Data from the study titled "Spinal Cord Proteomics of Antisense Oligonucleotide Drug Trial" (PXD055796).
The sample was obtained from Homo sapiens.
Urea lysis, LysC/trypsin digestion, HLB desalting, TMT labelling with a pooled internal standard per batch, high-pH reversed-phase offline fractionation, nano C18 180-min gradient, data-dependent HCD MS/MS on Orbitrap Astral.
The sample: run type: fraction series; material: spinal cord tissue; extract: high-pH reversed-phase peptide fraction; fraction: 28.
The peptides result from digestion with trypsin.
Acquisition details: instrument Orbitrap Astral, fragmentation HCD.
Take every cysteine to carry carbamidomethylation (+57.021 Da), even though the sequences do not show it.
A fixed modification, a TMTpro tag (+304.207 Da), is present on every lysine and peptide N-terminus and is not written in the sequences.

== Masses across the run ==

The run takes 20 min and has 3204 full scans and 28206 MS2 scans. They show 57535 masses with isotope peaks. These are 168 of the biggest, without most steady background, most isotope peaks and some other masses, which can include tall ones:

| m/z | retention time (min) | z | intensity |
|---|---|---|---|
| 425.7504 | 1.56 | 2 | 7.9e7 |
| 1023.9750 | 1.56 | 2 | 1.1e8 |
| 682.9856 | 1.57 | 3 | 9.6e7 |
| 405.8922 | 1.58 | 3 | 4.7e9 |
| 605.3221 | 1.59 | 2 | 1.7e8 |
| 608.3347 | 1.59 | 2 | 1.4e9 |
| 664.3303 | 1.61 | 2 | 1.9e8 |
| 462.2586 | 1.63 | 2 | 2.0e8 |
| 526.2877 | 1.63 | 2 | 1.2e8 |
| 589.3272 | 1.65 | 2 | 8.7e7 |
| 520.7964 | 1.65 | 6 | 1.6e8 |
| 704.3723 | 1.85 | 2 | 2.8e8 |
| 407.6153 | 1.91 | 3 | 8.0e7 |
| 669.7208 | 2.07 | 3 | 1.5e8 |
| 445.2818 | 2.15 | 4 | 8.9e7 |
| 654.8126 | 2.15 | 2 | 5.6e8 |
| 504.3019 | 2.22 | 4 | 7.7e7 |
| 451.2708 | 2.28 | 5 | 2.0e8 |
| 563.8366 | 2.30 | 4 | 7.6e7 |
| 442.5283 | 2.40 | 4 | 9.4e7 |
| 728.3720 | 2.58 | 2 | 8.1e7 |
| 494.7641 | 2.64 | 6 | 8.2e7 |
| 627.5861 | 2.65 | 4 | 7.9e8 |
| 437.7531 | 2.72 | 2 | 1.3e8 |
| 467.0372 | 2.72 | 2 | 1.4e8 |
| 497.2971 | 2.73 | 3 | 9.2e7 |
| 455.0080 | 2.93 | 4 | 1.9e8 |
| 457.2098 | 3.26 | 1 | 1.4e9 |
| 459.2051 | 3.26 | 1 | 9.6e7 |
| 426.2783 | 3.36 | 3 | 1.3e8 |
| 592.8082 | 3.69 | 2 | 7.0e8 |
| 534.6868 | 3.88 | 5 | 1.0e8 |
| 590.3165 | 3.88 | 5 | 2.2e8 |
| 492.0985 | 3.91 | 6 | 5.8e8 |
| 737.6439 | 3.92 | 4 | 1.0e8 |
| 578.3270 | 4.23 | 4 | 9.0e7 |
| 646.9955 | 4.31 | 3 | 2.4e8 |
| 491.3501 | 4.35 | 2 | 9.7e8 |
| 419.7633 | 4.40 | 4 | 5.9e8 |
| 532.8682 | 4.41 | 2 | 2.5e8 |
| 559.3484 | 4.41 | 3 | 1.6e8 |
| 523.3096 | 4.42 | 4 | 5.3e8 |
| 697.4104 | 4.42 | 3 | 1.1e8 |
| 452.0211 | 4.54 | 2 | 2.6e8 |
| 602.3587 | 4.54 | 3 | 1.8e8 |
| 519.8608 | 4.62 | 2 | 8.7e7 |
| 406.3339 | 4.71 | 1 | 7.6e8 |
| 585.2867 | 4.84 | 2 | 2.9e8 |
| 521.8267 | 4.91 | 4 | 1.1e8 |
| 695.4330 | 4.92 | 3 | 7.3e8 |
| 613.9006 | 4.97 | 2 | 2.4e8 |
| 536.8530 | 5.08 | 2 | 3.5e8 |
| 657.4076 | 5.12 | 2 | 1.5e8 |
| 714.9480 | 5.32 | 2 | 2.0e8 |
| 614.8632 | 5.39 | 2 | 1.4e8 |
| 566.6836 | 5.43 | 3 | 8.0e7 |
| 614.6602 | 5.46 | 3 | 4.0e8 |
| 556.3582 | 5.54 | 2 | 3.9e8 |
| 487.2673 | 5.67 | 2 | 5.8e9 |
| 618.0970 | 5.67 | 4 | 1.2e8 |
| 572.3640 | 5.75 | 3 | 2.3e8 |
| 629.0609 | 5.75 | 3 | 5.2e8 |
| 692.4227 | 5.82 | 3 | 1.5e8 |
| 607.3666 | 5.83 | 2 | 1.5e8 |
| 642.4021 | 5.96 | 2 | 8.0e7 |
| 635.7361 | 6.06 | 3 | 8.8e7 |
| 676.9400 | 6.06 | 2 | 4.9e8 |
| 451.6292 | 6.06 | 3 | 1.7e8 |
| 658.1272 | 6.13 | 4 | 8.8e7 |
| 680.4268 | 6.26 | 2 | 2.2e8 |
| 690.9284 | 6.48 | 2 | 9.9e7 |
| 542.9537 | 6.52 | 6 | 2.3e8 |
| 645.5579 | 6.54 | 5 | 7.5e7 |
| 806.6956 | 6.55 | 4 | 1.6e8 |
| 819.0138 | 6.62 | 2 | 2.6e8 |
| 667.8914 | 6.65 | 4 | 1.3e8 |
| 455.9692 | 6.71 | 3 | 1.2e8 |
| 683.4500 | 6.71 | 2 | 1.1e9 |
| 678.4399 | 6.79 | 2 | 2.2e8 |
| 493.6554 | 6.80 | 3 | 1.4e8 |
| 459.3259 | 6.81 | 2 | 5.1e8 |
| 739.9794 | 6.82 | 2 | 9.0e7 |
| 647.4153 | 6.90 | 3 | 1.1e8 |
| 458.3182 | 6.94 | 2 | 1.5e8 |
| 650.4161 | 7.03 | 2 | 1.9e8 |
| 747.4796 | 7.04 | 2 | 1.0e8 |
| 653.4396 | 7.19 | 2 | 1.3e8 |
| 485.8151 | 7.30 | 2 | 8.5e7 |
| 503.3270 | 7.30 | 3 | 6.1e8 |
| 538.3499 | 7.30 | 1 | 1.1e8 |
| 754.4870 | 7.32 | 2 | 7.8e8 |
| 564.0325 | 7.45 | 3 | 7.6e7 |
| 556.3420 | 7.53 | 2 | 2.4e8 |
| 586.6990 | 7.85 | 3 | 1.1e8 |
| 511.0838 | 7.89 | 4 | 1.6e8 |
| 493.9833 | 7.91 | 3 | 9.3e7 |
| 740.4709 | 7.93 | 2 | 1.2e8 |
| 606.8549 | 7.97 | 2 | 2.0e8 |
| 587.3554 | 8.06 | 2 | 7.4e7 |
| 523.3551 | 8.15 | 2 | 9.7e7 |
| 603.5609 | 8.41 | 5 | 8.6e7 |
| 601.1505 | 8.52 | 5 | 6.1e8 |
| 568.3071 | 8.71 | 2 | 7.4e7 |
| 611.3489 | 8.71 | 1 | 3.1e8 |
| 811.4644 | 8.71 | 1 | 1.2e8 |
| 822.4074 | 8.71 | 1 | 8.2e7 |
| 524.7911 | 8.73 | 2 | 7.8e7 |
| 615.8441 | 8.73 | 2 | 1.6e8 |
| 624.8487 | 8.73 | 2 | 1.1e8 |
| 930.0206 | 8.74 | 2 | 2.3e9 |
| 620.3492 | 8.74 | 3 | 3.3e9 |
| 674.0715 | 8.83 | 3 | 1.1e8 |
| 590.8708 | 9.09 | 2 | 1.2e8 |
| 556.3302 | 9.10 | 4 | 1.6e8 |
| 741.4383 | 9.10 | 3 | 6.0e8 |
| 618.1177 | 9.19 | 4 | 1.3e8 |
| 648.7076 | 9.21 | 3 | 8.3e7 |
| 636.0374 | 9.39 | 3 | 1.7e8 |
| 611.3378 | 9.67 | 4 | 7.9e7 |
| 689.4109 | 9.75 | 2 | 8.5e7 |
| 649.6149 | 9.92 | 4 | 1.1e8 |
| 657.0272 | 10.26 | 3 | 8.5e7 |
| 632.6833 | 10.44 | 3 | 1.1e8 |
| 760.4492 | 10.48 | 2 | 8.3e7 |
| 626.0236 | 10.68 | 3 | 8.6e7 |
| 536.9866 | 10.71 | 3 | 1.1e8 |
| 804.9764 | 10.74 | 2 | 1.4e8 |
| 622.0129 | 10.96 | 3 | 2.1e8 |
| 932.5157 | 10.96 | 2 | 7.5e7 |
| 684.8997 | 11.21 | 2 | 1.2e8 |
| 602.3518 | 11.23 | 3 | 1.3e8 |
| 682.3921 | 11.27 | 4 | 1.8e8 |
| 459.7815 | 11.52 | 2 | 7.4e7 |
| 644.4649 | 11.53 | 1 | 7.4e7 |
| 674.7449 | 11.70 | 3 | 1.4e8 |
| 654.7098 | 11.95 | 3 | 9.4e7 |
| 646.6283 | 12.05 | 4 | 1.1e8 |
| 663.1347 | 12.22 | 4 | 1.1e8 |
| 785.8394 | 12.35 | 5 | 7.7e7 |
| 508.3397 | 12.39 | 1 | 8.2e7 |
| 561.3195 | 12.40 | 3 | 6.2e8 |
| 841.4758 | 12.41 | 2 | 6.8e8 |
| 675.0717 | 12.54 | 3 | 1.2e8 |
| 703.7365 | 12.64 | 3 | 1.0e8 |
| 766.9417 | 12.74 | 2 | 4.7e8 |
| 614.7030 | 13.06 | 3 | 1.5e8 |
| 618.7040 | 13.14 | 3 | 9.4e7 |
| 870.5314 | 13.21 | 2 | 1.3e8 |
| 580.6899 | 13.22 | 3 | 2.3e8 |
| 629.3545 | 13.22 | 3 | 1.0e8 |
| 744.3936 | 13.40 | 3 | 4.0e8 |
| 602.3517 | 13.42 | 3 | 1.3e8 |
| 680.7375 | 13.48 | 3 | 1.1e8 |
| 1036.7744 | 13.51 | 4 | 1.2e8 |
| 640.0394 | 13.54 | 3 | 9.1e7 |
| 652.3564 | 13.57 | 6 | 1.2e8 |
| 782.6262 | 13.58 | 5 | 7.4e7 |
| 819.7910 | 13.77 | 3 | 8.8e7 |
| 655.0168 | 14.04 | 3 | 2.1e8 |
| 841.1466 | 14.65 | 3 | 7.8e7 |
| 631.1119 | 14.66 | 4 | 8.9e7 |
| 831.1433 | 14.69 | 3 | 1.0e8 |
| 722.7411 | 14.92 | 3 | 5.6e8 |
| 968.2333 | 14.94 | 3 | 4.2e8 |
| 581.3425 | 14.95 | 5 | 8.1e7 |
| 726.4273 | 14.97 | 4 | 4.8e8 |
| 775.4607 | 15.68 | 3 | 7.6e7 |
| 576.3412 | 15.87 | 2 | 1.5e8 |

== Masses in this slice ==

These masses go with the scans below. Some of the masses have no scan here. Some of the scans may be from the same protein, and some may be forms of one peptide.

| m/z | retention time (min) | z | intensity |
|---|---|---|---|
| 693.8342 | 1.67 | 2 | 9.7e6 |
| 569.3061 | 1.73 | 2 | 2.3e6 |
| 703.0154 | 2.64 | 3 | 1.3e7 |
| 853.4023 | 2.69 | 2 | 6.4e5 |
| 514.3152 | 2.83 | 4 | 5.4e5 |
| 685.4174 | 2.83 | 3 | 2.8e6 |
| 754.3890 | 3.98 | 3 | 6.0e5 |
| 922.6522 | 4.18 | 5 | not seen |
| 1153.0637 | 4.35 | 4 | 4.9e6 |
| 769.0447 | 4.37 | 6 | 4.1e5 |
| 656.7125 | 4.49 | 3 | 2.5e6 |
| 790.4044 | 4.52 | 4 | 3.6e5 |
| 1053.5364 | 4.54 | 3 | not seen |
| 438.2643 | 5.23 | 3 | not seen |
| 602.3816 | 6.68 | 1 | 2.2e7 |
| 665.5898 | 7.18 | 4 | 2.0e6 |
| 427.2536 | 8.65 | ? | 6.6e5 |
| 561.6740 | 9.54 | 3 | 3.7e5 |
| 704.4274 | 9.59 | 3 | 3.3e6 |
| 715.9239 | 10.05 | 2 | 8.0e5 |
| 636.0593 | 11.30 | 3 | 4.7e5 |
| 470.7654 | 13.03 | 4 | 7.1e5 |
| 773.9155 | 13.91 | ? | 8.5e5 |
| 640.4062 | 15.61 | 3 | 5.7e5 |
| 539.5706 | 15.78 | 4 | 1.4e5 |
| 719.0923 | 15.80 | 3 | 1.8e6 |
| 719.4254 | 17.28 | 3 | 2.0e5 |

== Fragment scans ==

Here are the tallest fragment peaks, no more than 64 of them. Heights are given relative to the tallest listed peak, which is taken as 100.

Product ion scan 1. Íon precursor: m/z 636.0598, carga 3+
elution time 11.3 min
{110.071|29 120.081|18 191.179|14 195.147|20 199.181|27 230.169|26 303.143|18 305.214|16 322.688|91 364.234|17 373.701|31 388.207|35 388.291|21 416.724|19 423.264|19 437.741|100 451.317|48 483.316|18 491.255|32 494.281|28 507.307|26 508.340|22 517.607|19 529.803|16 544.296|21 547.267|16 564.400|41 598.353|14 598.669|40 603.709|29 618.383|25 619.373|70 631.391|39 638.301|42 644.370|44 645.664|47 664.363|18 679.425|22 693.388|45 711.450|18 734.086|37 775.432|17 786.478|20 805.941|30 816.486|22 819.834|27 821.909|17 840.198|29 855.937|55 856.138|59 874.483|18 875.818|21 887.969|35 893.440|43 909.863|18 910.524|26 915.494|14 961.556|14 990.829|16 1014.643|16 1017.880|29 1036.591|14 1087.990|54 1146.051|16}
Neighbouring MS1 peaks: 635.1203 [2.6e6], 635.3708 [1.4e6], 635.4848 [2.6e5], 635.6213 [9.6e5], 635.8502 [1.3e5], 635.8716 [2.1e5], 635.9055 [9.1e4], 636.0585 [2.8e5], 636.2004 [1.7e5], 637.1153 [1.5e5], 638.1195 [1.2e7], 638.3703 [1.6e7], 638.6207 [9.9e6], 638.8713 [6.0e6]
Proposed peptide: TTHMVLLEIIK - very high, 99%
Source protein: Peroxisomal membrane protein PMP34 (SLC25A17, O43808)
Peak annotations: 110.071 [immonium H], 305.214 [whole tag], 322.688 [b3++], 388.207 [b4++], 437.741 [b5++], 451.317 [y1], 494.281 [b6++], 507.307 [b2], 508.340 [y6-NH3++], 564.400 [y2], 644.370 [b3], 874.483 [b5]

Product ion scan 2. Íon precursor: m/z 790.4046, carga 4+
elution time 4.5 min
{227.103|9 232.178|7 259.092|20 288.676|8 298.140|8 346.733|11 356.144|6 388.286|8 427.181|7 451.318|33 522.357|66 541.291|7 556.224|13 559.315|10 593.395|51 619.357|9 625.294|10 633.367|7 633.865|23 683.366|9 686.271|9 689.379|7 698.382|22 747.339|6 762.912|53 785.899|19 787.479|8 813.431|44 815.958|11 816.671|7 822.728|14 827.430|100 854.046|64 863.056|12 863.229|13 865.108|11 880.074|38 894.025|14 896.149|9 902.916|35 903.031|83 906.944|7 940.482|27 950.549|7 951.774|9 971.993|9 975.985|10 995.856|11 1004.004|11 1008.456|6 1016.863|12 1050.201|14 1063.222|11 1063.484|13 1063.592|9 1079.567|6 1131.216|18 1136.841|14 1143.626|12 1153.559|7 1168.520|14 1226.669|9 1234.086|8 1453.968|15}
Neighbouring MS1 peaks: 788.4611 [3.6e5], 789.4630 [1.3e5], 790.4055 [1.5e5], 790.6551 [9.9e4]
Proposed peptide: EAAEEKEEEPEAEEEEVAAK - very high, 99%
Source protein: Neurofilament medium polypeptide (NEFM, P07197)
Peak annotations: 298.140 [int(PEA)], 346.733 [y4++], 356.144 [int(EEP)], 427.181 [int(EPEA)], 451.318 [y1], 522.357 [y2], 556.224 [int(PEAEE)], 593.395 [y3], 633.865 [b6++], 689.379 [b7-H2O++], 698.382 [b7++], 762.912 [b8++], 785.899 [p-H2O++++], 827.430 [b9++], 940.482 [b11++], 950.549 [y6], 975.985 [b12++], 1234.086 [b16++]

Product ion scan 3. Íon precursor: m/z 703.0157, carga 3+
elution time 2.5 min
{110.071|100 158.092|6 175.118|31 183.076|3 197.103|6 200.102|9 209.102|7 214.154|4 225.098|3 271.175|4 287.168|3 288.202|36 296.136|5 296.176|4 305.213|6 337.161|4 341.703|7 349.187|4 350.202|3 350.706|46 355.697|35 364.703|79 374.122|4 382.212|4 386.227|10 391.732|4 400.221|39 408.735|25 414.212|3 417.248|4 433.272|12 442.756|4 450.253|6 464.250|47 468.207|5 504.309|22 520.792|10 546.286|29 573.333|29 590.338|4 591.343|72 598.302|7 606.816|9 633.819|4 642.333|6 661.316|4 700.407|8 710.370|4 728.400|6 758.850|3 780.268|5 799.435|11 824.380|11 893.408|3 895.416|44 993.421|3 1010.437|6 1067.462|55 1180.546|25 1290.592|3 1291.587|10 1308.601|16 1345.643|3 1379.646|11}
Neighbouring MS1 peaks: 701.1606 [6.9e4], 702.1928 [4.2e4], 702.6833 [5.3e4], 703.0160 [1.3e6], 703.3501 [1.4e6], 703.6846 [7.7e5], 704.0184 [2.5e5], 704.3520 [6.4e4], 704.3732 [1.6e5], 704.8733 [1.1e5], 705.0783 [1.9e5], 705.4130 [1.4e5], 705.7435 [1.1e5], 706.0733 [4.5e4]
Proposed peptide: QASHAQLGDAYDQ(deam)EIR - very high, 99%
Source protein: Neurofilament medium polypeptide (NEFM, P07197)
Peak annotations: 110.071 [immonium H], 158.092 [y1-NH3], 175.118 [y1], 197.103 [int(SH-CO)], 200.102 [int(AQ)], 209.102 [int(HA)], 225.098 [int(SH)], 271.175 [y2-NH3], 288.202 [y2], 296.136 [int(ASH)], 305.213 [whole tag], 337.161 [int(HAQ)], 355.697 [b4-H2O++], 364.703 [b4++], 400.221 [b5++], 417.248 [y3], 433.272 [b1], 464.250 [b6++], 504.309 [b2], 520.792 [b7++], 546.286 [y4], 573.333 [b3-H2O], 591.343 [b3], 598.302 [b9-NH3++], 606.816 [b9++], 633.819 [b10-NH3++], 642.333 [b10++], 661.316 [y5], 700.407 [a4], 728.400 [b4], 758.850 [y13++], 799.435 [b5], 824.380 [y6], 895.416 [y7], 993.421 [y8-NH3], 1010.437 [y8], 1067.462 [y9], 1180.546 [y10], 1290.592 [y11-H2O], 1291.587 [y11-NH3], 1308.601 [y11], 1379.646 [y12]

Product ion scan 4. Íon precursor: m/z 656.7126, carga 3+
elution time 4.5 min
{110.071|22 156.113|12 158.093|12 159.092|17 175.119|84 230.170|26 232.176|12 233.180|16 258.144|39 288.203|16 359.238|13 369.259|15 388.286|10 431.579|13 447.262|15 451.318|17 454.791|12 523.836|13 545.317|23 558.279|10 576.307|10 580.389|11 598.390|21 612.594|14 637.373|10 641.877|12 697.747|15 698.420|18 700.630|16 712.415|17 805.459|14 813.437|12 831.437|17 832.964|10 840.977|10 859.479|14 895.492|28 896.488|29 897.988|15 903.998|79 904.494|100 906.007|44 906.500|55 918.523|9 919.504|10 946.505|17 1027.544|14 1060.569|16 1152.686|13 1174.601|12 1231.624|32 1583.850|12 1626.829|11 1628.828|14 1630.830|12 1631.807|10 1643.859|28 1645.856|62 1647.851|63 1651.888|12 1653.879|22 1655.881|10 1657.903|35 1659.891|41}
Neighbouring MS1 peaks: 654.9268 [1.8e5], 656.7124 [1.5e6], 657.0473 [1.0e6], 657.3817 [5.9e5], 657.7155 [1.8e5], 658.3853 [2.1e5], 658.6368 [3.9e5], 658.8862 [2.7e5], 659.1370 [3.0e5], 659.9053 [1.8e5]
Proposed peptide: KGNNSSNIWALR - very high, 99%
Source protein: Beta-adducin (ADD2, P35612)
Peak annotations: 158.093 [y1-NH3], 159.092 [immonium W], 175.119 [y1], 288.203 [y2], 359.238 [y3], 369.259 [b1++], 454.791 [b3++], 545.317 [y4], 712.415 [b8++], 805.459 [b9++], 840.977 [b10++], 859.479 [y7], 946.505 [y8], 1060.569 [y9], 1174.601 [y10], 1231.624 [y11]

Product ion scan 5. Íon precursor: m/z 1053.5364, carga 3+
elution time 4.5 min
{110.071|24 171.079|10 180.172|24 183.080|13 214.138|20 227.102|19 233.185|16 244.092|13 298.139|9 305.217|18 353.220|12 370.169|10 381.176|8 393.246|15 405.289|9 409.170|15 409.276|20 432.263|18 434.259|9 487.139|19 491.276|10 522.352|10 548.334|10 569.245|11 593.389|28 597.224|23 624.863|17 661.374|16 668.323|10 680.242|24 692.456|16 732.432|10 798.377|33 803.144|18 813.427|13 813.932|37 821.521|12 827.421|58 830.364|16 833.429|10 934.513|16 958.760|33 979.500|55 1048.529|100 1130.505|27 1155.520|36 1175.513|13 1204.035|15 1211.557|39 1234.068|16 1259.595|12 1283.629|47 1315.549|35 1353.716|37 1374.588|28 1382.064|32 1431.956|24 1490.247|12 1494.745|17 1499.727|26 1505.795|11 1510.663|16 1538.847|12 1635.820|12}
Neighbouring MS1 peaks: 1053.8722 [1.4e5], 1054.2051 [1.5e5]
The same neutral mass as scan 2, at another charge and at about the same time. Recurring here: that scan's b9++, b16++, y2 and y3.
Proposed peptide: EAAEEKEEEPEAEEEEVAAK - high, 90%
Source protein: Neurofilament medium polypeptide (NEFM, P07197)
Peak annotations: 434.259 [b1], 522.352 [y2], 548.334 [a3], 593.389 [y3], 624.863 [b6-H2O++], 692.456 [y4], 827.421 [b9++], 1234.068 [b16++], 1283.629 [b17++], 1635.820 [b9-H2O]

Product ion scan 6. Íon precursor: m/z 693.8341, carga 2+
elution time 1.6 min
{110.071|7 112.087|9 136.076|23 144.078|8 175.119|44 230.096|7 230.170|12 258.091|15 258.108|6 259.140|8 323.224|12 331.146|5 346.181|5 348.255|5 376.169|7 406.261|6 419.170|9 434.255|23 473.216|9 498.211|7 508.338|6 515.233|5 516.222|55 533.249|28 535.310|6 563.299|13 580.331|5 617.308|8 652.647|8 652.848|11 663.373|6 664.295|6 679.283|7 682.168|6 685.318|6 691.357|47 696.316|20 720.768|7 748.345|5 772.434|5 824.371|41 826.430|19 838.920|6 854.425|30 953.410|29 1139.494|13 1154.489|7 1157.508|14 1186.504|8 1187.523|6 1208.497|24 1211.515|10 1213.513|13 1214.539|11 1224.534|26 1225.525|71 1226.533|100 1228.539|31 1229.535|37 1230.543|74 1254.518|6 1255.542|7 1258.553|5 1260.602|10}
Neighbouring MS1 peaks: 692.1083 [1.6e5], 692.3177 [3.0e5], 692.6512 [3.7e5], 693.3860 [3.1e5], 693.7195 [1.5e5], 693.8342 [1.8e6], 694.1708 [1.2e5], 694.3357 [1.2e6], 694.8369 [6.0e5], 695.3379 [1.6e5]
Proposed peptide: EEQYPCTR - very high, 99%
Source protein: Microfibrillar-associated protein 2 (MFAP2, P55001)
Peak annotations: 112.087 [immonium R-NH3], 136.076 [immonium Y], 175.119 [y1], 259.140 [y2-NH3], 406.261 [a1], 419.170 [y3-NH3], 434.255 [b1], 516.222 [y4-NH3], 533.249 [y4], 563.299 [b2], 679.283 [y5-NH3], 685.318 [p-NH3++], 691.357 [b3], 696.316 [y5], 824.371 [y6], 826.430 [a4], 854.425 [b4], 953.410 [y7]

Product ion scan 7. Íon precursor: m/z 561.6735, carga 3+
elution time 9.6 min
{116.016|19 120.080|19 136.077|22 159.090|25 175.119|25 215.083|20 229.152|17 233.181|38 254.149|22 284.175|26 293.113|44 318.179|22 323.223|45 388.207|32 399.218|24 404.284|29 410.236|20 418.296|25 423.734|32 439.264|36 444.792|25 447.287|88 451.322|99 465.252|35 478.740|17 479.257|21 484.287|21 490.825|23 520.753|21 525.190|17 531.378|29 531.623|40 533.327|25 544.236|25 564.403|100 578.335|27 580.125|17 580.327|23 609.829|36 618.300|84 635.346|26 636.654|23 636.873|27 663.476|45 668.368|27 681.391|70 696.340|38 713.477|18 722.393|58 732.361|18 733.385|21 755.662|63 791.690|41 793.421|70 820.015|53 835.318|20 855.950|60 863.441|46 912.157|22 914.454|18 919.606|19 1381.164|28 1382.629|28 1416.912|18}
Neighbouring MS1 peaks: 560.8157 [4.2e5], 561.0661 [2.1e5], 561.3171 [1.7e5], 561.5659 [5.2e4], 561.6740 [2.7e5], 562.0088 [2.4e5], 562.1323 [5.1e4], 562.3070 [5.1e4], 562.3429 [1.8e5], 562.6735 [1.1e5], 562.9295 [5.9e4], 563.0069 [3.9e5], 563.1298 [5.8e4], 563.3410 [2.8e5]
Proposed peptide: CLGSALNVIK - very high, 99%
Source protein: Synergin gamma (SYNRG, Q9UMZ2)
Peak annotations: 451.322 [y1], 465.252 [b1], 564.403 [y2], 578.335 [b2], 635.346 [b3], 663.476 [y3], 722.393 [b4], 793.421 [b5]

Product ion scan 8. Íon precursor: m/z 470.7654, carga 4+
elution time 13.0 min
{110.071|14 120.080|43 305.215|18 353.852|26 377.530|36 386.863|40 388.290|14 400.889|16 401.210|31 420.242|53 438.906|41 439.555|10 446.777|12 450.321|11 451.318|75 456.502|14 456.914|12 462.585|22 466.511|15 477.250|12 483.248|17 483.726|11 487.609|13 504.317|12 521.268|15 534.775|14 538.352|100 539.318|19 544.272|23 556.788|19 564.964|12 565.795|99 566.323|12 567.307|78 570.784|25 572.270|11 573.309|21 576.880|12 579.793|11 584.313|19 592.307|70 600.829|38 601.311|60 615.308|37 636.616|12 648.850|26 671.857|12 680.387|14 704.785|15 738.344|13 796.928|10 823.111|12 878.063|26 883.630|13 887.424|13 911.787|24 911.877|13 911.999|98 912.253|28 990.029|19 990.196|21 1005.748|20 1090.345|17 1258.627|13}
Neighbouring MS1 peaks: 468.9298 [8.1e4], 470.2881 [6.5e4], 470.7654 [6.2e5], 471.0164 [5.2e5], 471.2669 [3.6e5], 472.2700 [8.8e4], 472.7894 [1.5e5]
Proposed peptide: no reliable match

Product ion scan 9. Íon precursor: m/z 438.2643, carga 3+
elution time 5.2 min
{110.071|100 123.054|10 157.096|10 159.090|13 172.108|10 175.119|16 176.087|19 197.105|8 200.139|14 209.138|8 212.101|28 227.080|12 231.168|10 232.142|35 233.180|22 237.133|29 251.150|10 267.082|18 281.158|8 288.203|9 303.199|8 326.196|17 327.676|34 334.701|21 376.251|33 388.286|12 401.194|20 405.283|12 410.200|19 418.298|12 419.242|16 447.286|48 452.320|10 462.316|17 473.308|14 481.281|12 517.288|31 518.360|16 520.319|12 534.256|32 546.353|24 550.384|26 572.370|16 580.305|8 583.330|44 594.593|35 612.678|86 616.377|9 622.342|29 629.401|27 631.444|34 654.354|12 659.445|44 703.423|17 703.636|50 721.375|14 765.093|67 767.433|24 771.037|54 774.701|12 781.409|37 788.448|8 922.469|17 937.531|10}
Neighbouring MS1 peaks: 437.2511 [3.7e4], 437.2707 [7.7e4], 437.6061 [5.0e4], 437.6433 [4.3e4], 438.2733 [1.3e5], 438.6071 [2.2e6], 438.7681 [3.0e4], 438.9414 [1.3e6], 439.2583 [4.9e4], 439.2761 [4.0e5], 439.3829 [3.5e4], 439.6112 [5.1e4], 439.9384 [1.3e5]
Proposed peptide: AAVLHVWGR - very high, 99%
Source protein: Integrin alpha-7 (ITGA7, Q13683)
Peak annotations: 110.071 [immonium H], 159.090 [immonium W], 175.119 [y1], 232.142 [y2], 327.676 [y5++], 376.251 [b1], 401.194 [y3-NH3], 447.286 [b2], 517.288 [y4], 518.360 [a3], 546.353 [b3], 631.444 [a4], 654.354 [y5], 659.445 [b4], 767.433 [y6], 937.531 [y8]

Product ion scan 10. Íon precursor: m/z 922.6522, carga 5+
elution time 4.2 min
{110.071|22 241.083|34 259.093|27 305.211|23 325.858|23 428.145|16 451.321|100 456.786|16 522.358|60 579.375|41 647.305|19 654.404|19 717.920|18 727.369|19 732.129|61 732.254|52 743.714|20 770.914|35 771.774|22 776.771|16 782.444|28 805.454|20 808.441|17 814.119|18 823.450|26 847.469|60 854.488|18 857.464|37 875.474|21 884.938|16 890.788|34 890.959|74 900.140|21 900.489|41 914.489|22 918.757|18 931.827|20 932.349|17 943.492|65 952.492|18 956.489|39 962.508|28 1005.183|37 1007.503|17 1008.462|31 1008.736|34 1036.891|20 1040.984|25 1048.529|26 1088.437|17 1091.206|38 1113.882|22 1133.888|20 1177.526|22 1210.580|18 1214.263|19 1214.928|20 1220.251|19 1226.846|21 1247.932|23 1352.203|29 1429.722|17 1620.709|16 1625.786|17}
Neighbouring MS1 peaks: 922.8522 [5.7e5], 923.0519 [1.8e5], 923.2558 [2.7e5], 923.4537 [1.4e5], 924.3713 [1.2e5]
Proposed peptide: ATAPEVKEEEGEKEEEEGQEEEEEEDEGAK - high, 90%
Source protein: Neurofilament medium polypeptide (NEFM, P07197)
Peak annotations: 305.211 [whole tag], 451.321 [y1], 522.358 [y2], 579.375 [y3], 717.920 [b8++], 782.444 [b9++], 814.119 [b14+++], 823.450 [y5], 875.474 [b11++], 900.140 [b16+++], 952.492 [y6], 1133.888 [b22+++], 1210.580 [y8]

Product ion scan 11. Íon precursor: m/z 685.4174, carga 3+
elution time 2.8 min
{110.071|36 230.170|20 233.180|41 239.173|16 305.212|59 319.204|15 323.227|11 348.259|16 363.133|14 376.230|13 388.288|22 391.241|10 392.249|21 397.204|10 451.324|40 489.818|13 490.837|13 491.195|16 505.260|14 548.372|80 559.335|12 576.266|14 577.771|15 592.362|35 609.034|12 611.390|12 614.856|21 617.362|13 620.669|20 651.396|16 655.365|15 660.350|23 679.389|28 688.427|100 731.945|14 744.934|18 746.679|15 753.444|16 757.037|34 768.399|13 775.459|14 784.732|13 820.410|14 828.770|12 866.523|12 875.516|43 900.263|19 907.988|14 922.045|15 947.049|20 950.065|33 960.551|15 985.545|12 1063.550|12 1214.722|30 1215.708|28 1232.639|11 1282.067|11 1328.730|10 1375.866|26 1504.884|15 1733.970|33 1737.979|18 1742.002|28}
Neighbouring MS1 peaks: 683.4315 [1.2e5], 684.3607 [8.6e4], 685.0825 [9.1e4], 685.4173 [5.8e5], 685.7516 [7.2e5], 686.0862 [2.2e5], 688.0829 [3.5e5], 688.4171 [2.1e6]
Proposed peptide: SLSSPGGPSKPK - very high, 99%
Source protein: Tether containing UBX domain for GLUT4 (ASPSCR1, Q9BZE9)
Peak annotations: 305.212 [whole tag], 392.249 [b1], 451.324 [y1], 490.837 [y3++], 548.372 [y2], 592.362 [b3], 611.390 [y6++], 651.396 [a4], 679.389 [b4], 688.427 [y8++], 731.945 [y9++], 744.934 [b10-H2O++], 775.459 [y10++], 1375.866 [y8]

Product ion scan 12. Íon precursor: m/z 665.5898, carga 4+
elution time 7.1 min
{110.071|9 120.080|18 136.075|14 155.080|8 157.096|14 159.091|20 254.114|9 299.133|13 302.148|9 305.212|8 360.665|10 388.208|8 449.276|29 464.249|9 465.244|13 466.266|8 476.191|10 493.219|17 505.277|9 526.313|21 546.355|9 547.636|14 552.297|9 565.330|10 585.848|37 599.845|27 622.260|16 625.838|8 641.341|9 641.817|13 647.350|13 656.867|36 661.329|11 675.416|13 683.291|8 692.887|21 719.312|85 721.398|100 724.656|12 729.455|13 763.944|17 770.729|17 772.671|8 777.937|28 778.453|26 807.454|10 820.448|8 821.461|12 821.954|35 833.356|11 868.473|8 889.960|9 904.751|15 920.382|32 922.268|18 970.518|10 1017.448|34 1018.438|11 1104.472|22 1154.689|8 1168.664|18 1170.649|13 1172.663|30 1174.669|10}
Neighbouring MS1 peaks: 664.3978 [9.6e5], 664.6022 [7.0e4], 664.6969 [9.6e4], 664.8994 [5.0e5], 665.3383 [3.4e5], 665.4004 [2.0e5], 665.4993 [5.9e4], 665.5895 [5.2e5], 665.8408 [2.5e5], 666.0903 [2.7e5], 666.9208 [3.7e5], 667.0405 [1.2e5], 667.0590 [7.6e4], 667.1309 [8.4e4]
Proposed peptide: CKPGFWGLSPSNPEGCTR via the M+1 peak - very high, 99%
Source protein: Laminin subunit alpha-5 (LAMA5, O15230)
Peak annotations: 120.080 [immonium F], 155.080 [int(PG)], 159.091 [immonium W], 299.133 [int(PSN)], 302.148 [int(PGF)], 305.212 [whole tag], 449.276 [b2++], 465.244 [b1], 476.191 [y4-NH3], 493.219 [y4], 526.313 [b4++], 599.845 [b5++], 622.260 [y5], 692.887 [b6++], 719.312 [y6], 721.398 [b7++], 777.937 [b8++], 821.461 [b9++], 833.356 [y7], 920.382 [y8], 970.518 [b12++], 1017.448 [y9], 1104.472 [y10]

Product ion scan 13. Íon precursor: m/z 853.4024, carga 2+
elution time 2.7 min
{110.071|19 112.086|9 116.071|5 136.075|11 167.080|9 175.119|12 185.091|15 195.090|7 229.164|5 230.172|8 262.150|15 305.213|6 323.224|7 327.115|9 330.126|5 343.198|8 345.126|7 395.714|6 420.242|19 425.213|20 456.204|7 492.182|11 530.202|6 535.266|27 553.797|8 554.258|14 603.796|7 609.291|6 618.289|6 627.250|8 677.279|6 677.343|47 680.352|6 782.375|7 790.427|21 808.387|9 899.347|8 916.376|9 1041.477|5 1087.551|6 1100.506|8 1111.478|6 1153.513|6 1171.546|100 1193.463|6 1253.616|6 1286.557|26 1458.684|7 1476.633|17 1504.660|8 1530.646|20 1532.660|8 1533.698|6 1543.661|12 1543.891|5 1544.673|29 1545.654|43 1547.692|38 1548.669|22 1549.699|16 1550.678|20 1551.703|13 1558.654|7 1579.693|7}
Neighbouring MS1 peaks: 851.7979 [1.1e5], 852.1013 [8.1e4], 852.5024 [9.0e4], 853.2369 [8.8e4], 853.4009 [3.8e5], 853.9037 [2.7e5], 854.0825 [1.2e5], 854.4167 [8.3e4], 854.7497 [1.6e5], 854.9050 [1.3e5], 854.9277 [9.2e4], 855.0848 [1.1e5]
Proposed peptide: DDAAICTTEYSR - very high, 99%
Source protein: Laminin subunit alpha-5 (LAMA5, O15230)
Peak annotations: 112.086 [immonium R-NH3], 136.075 [immonium Y], 175.119 [y1], 262.150 [y2], 305.213 [whole tag], 420.242 [b1], 425.213 [y3], 535.266 [b2], 554.258 [y4], 677.343 [b4], 790.427 [b5], 899.347 [y7-NH3], 916.376 [y7], 1100.506 [y9], 1153.513 [y10-H2O], 1171.546 [y10], 1286.557 [y11]

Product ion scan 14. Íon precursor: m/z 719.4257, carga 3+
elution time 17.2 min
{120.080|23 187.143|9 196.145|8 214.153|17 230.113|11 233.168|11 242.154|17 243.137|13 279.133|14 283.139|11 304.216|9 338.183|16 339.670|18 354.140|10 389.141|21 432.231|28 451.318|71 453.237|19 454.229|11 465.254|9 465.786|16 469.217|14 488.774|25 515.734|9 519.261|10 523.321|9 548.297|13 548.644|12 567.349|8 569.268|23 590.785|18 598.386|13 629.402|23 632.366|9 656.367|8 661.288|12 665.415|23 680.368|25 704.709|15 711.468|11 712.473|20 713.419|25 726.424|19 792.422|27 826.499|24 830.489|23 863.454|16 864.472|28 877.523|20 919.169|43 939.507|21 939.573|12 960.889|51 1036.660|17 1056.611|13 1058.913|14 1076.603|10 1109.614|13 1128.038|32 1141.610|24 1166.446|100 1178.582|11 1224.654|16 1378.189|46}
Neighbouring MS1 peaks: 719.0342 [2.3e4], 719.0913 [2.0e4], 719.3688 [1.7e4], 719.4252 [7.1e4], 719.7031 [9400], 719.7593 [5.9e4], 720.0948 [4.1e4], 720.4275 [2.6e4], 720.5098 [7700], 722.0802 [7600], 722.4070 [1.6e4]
Proposed peptide: QDMLALQIIDLFK - very high, 99%
Source protein: Phosphatidylinositol 4-kinase alpha (PI4KA, P42356) (or a close relative)
Peak annotations: 120.080 [immonium F], 451.318 [y1], 548.297 [b2], 598.386 [y2], 711.468 [y3], 713.419 [p-H2O+++], 792.422 [b4], 826.499 [y4], 863.454 [b5], 939.573 [y5]

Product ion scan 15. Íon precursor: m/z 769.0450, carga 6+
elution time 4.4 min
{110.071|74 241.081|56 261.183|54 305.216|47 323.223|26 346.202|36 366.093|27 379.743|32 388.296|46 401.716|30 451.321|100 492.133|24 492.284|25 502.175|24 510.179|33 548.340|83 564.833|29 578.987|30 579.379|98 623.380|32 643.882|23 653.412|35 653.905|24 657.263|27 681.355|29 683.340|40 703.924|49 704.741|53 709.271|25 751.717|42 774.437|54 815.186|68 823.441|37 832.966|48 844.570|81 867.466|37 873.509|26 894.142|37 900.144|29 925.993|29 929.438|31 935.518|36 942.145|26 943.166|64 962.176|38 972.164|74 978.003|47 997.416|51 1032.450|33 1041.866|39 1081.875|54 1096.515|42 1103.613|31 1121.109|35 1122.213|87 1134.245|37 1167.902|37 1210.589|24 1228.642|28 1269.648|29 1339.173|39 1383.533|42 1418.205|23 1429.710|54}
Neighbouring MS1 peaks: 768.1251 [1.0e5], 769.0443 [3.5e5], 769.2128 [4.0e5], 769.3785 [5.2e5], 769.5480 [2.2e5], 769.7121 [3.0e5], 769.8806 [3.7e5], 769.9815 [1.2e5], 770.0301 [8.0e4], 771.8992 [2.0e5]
Same neutral mass as scan 10, at another charge and at about the same time. Shared peaks include that scan's b16+++, y1, y3, y5 and y8.
Proposed peptide: ATAPEVKEEEGEKEEEEGQEEEEEEDEGAK - high, 90%
Source protein: Neurofilament medium polypeptide (NEFM, P07197)
Peak annotations: 305.216 [whole tag], 346.202 [y4-NH3++], 451.321 [y1], 548.340 [b3], 579.379 [y3], 653.412 [b7++], 774.437 [b5], 823.441 [y5], 873.509 [b6], 900.144 [b16+++], 943.166 [b17+++], 962.176 [b18+++], 1210.589 [y8]

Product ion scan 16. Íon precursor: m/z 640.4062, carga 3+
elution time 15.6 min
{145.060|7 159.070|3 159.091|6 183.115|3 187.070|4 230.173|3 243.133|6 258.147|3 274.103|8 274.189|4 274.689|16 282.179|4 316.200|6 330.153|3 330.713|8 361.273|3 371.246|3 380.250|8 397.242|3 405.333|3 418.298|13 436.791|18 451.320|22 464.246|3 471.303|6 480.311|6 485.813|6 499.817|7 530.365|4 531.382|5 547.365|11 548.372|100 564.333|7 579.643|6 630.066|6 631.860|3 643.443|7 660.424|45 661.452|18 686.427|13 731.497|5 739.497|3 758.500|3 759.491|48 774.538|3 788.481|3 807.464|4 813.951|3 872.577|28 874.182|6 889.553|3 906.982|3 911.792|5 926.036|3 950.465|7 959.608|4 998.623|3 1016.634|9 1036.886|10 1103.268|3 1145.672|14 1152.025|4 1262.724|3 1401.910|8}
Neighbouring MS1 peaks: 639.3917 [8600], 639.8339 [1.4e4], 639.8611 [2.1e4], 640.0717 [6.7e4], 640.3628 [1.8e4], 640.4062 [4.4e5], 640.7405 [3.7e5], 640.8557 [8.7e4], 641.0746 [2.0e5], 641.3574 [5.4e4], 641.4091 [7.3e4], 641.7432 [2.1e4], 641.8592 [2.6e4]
Proposed peptide: LLEVLSGEILPK - very high, 99%
Source protein: Spectrin beta chain, non-erythrocytic 2 (SPTBN2, O15020)
Peak annotations: 145.060 [int(SG)], 187.070 [int(GE)], 243.133 [int(LE)], 274.103 [int(SGE)], 274.689 [y2++], 418.298 [b1], 451.320 [y1], 530.365 [y2-H2O], 531.382 [b2], 548.372 [y2], 643.443 [y3-H2O], 660.424 [b3], 661.452 [y3], 731.497 [a4], 759.491 [b4], 774.538 [y4], 872.577 [b5], 959.608 [b6], 998.623 [b7-H2O], 1016.634 [b7], 1145.672 [b8]

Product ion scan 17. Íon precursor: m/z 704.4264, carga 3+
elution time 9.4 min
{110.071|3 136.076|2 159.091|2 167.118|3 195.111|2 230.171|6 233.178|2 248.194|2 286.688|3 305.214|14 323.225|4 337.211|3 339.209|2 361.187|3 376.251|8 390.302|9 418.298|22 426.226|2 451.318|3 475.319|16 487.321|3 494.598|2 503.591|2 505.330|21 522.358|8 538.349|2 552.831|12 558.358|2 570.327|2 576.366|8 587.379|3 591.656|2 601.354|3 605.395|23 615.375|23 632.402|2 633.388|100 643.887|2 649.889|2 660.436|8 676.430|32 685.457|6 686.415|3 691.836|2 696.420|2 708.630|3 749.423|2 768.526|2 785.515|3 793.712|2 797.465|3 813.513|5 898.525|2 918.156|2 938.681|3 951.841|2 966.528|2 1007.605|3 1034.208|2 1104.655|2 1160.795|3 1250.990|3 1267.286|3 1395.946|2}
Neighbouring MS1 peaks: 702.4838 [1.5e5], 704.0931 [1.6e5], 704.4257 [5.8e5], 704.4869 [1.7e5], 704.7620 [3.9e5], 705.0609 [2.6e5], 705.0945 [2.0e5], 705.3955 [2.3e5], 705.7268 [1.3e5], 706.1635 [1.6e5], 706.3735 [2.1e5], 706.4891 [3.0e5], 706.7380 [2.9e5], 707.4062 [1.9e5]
Proposed peptide: AVPLQPPPPLTSASK - very high, 99%
Source protein: Laminin subunit alpha-5 (LAMA5, O15230)
Peak annotations: 305.214 [whole tag], 376.251 [b1], 451.318 [y1], 475.319 [b2], 538.349 [y2], 552.831 [y8++], 601.354 [y9++], 649.889 [y10++], 685.457 [b4], 696.420 [y4], 785.515 [a5], 797.465 [y5], 813.513 [b5]

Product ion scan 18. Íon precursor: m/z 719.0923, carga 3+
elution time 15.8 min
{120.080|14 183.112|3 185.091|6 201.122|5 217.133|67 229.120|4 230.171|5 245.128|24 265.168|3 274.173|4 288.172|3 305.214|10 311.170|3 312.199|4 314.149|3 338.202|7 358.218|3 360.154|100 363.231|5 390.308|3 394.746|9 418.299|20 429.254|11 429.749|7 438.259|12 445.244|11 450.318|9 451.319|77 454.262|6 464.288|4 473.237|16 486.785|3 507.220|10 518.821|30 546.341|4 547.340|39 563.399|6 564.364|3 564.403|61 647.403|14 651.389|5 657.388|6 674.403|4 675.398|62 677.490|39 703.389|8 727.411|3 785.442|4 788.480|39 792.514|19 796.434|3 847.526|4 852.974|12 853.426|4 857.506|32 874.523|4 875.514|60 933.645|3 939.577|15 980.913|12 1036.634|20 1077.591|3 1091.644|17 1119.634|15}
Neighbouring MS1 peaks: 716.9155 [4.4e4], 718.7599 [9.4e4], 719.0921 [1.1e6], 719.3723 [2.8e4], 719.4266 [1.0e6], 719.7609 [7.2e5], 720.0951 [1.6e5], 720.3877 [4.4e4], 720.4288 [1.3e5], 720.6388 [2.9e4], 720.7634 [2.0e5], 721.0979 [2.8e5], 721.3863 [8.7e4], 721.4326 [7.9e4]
Proposed peptide: LEQISPFPFDLIK - very high, 99%
Source protein: 2-oxoglutarate dehydrogenase-like, mitochondrial (OGDHL, Q9ULD0)
Peak annotations: 120.080 [immonium F], 183.112 [int(IS-H2O)], 185.091 [int(SP)], 201.122 [int(IS)], 217.133 [int(PF-CO)], 245.128 [int(PF)], 305.214 [whole tag], 360.154 [int(PFD)], 418.299 [b1], 445.244 [int(ISPF)], 451.319 [y1], 473.237 [int(PFDL)], 507.220 [int(FPFD)], 518.821 [y6++], 547.340 [b2], 564.403 [y2], 647.403 [a3], 657.388 [b3-H2O], 675.398 [b3], 677.490 [y3], 788.480 [b4], 792.514 [y4], 857.506 [b5-H2O], 875.514 [b5], 939.577 [y5], 1036.634 [y6], 1091.644 [a7], 1119.634 [b7]

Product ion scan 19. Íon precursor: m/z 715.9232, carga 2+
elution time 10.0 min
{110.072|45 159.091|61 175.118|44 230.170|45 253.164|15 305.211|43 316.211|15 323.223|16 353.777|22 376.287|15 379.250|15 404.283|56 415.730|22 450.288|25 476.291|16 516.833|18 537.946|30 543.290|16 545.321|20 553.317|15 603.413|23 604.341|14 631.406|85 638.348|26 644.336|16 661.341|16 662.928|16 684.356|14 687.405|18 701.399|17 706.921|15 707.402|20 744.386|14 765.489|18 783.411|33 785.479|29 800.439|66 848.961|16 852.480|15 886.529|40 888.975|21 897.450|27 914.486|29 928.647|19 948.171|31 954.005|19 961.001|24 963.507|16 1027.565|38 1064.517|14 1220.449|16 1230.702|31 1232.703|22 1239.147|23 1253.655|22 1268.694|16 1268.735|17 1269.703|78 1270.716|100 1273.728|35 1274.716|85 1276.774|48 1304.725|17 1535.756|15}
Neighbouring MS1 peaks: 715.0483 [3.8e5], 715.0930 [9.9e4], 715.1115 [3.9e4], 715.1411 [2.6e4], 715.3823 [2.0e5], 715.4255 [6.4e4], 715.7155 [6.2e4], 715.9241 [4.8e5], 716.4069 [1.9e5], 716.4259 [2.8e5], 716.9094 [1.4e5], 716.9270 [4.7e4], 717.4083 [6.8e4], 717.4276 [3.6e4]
Proposed peptide: VLNPGTWALR - very high, 99%
Source protein: Laminin subunit alpha-5 (LAMA5, O15230)
Peak annotations: 159.091 [immonium W], 175.118 [y1], 305.211 [whole tag], 376.287 [a1], 404.283 [b1], 545.321 [y4], 603.413 [a3], 631.406 [b3], 706.921 [p-H2O++], 707.402 [p-NH3++], 783.411 [y7-NH3], 785.479 [b5], 800.439 [y7], 886.529 [b6], 897.450 [y8-NH3], 914.486 [y8], 1027.565 [y9]

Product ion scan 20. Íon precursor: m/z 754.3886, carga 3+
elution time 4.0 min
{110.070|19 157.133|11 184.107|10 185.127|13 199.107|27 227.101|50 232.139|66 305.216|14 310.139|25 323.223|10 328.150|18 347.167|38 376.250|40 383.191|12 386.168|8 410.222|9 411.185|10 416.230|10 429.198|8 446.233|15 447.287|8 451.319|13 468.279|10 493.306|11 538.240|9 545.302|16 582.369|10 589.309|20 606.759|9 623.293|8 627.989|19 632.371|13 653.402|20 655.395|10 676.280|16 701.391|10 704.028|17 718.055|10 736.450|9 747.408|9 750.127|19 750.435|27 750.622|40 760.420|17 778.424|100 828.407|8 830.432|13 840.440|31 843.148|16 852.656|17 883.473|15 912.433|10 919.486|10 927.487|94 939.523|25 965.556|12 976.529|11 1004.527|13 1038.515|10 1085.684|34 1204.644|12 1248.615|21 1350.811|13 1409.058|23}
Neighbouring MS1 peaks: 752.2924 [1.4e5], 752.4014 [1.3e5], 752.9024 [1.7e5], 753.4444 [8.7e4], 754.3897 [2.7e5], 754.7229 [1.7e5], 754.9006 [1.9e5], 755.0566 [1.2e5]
Proposed peptide: AATTEPETTQPEGVVVN(deam)GR - very high, 99%
Source protein: Beta-adducin (ADD2, P35612)
Peak annotations: 232.139 [y2], 310.139 [int(TEP-H2O)], 328.150 [int(TEP)], 347.167 [y3], 376.250 [b1], 383.191 [int(PEGV)], 429.198 [int(TTEP)], 446.233 [y4], 447.287 [b2], 545.302 [y5], 701.391 [y7], 760.420 [b5-H2O], 778.424 [b5], 830.432 [y8], 927.487 [y9], 976.529 [a7], 1004.527 [b7], 1038.515 [y10-NH3]

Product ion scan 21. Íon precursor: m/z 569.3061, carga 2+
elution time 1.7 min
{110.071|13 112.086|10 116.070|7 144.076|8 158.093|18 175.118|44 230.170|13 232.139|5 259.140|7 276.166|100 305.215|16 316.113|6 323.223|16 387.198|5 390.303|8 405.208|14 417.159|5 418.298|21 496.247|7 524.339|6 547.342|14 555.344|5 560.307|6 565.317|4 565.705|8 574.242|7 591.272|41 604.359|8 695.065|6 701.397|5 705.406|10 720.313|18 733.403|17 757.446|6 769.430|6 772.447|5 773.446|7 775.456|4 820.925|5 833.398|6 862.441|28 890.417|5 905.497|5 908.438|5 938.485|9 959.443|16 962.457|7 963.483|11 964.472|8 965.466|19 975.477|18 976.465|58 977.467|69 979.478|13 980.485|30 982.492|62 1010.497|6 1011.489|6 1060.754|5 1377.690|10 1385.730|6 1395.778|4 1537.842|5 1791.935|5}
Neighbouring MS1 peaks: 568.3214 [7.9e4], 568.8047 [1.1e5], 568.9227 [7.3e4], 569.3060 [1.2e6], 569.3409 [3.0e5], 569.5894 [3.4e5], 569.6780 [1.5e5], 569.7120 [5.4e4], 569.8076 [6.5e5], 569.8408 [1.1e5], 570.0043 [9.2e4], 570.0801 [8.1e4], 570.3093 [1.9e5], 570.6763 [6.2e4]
Proposed peptide: LEGEETR - very high, 99%
Source protein: Neurofilament medium polypeptide (NEFM, P07197) (or a close relative)
Peak annotations: 112.086 [immonium R-NH3], 158.093 [y1-NH3], 175.118 [y1], 259.140 [y2-NH3], 276.166 [y2], 305.215 [whole tag], 316.113 [int(EGE)], 387.198 [y3-H2O], 390.303 [a1], 405.208 [y3], 417.159 [int(GEET)], 418.298 [b1], 547.342 [b2], 560.307 [p-H2O++], 574.242 [y5-NH3], 591.272 [y5], 604.359 [b3], 705.406 [a4], 720.313 [y6], 733.403 [b4], 862.441 [b5], 963.483 [b6]

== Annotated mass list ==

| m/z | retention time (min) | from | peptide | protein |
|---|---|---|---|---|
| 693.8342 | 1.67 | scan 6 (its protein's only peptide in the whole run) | EEQYPCTR | MFAP2 (rests on one peptide) |
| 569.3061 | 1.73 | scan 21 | LEGEETR | NEFM (or a close relative) |
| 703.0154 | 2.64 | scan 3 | QASHAQLGDAYDQ(deam)EIR | NEFM |
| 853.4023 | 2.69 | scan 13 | DDAAICTTEYSR | LAMA5 |
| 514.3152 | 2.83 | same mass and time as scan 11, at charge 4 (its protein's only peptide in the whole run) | SLSSPGGPSKPK | ASPSCR1 (rests on one peptide) |
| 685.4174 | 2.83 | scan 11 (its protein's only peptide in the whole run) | SLSSPGGPSKPK | ASPSCR1 (rests on one peptide) |
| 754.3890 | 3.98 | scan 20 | AATTEPETTQPEGVVVN(deam)GR | ADD2 |
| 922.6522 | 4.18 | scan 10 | ATAPEVKEEEGEKEEEEGQEEEEEEDEGAK | NEFM |
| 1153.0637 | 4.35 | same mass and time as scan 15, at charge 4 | ATAPEVKEEEGEKEEEEGQEEEEEEDEGAK | NEFM |
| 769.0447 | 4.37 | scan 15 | ATAPEVKEEEGEKEEEEGQEEEEEEDEGAK | NEFM |
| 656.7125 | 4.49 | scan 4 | KGNNSSNIWALR | ADD2 |
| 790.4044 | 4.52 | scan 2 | EAAEEKEEEPEAEEEEVAAK | NEFM |
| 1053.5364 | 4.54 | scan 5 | EAAEEKEEEPEAEEEEVAAK | NEFM |
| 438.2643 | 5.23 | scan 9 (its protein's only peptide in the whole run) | AAVLHVWGR | ITGA7 (rests on one peptide) |
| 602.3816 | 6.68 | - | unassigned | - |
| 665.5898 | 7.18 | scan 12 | CKPGFWGLSPSNPEGCTR via the M+1 peak | LAMA5 |
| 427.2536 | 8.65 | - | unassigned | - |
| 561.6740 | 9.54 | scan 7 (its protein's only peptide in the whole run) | CLGSALNVIK | SYNRG (rests on one peptide) |
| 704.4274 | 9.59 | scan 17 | AVPLQPPPPLTSASK | LAMA5 |
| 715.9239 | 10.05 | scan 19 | VLNPGTWALR | LAMA5 |
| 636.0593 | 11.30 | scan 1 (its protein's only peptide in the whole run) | TTHMVLLEIIK | SLC25A17 (rests on one peptide) |
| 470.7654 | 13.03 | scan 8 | unassigned | - |
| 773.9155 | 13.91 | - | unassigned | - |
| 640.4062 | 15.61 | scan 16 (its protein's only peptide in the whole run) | LLEVLSGEILPK | SPTBN2 (rests on one peptide) |
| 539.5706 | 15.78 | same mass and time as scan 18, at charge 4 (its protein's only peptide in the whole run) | LEQISPFPFDLIK | OGDHL (rests on one peptide) |
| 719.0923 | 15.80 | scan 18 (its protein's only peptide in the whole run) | LEQISPFPFDLIK | OGDHL (rests on one peptide) |
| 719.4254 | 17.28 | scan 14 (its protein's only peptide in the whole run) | QDMLALQIIDLFK | PI4KA (or a close relative) (rests on one peptide) |

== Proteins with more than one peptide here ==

- Scans 2, 3, 5, 10, 15 and 21: 4 peptides of Neurofilament medium polypeptide (NEFM, P07197). These scans cover residues 140-155, 405-411, 490-509 and 515-544 of its 916 residues. 1 of the peptides could also come from a close relative.
- Scans 4 and 20: 2 peptides of Beta-adducin (ADD2, P35612). These scans cover residues 77-88 and 634-652 of its 726 residues.
- Scans 12, 13, 17 and 19: 4 peptides of Laminin subunit alpha-5 (LAMA5, O15230). These scans cover residues 210-221, 758-775, 990-999 and 3011-3025 of its 3695 residues.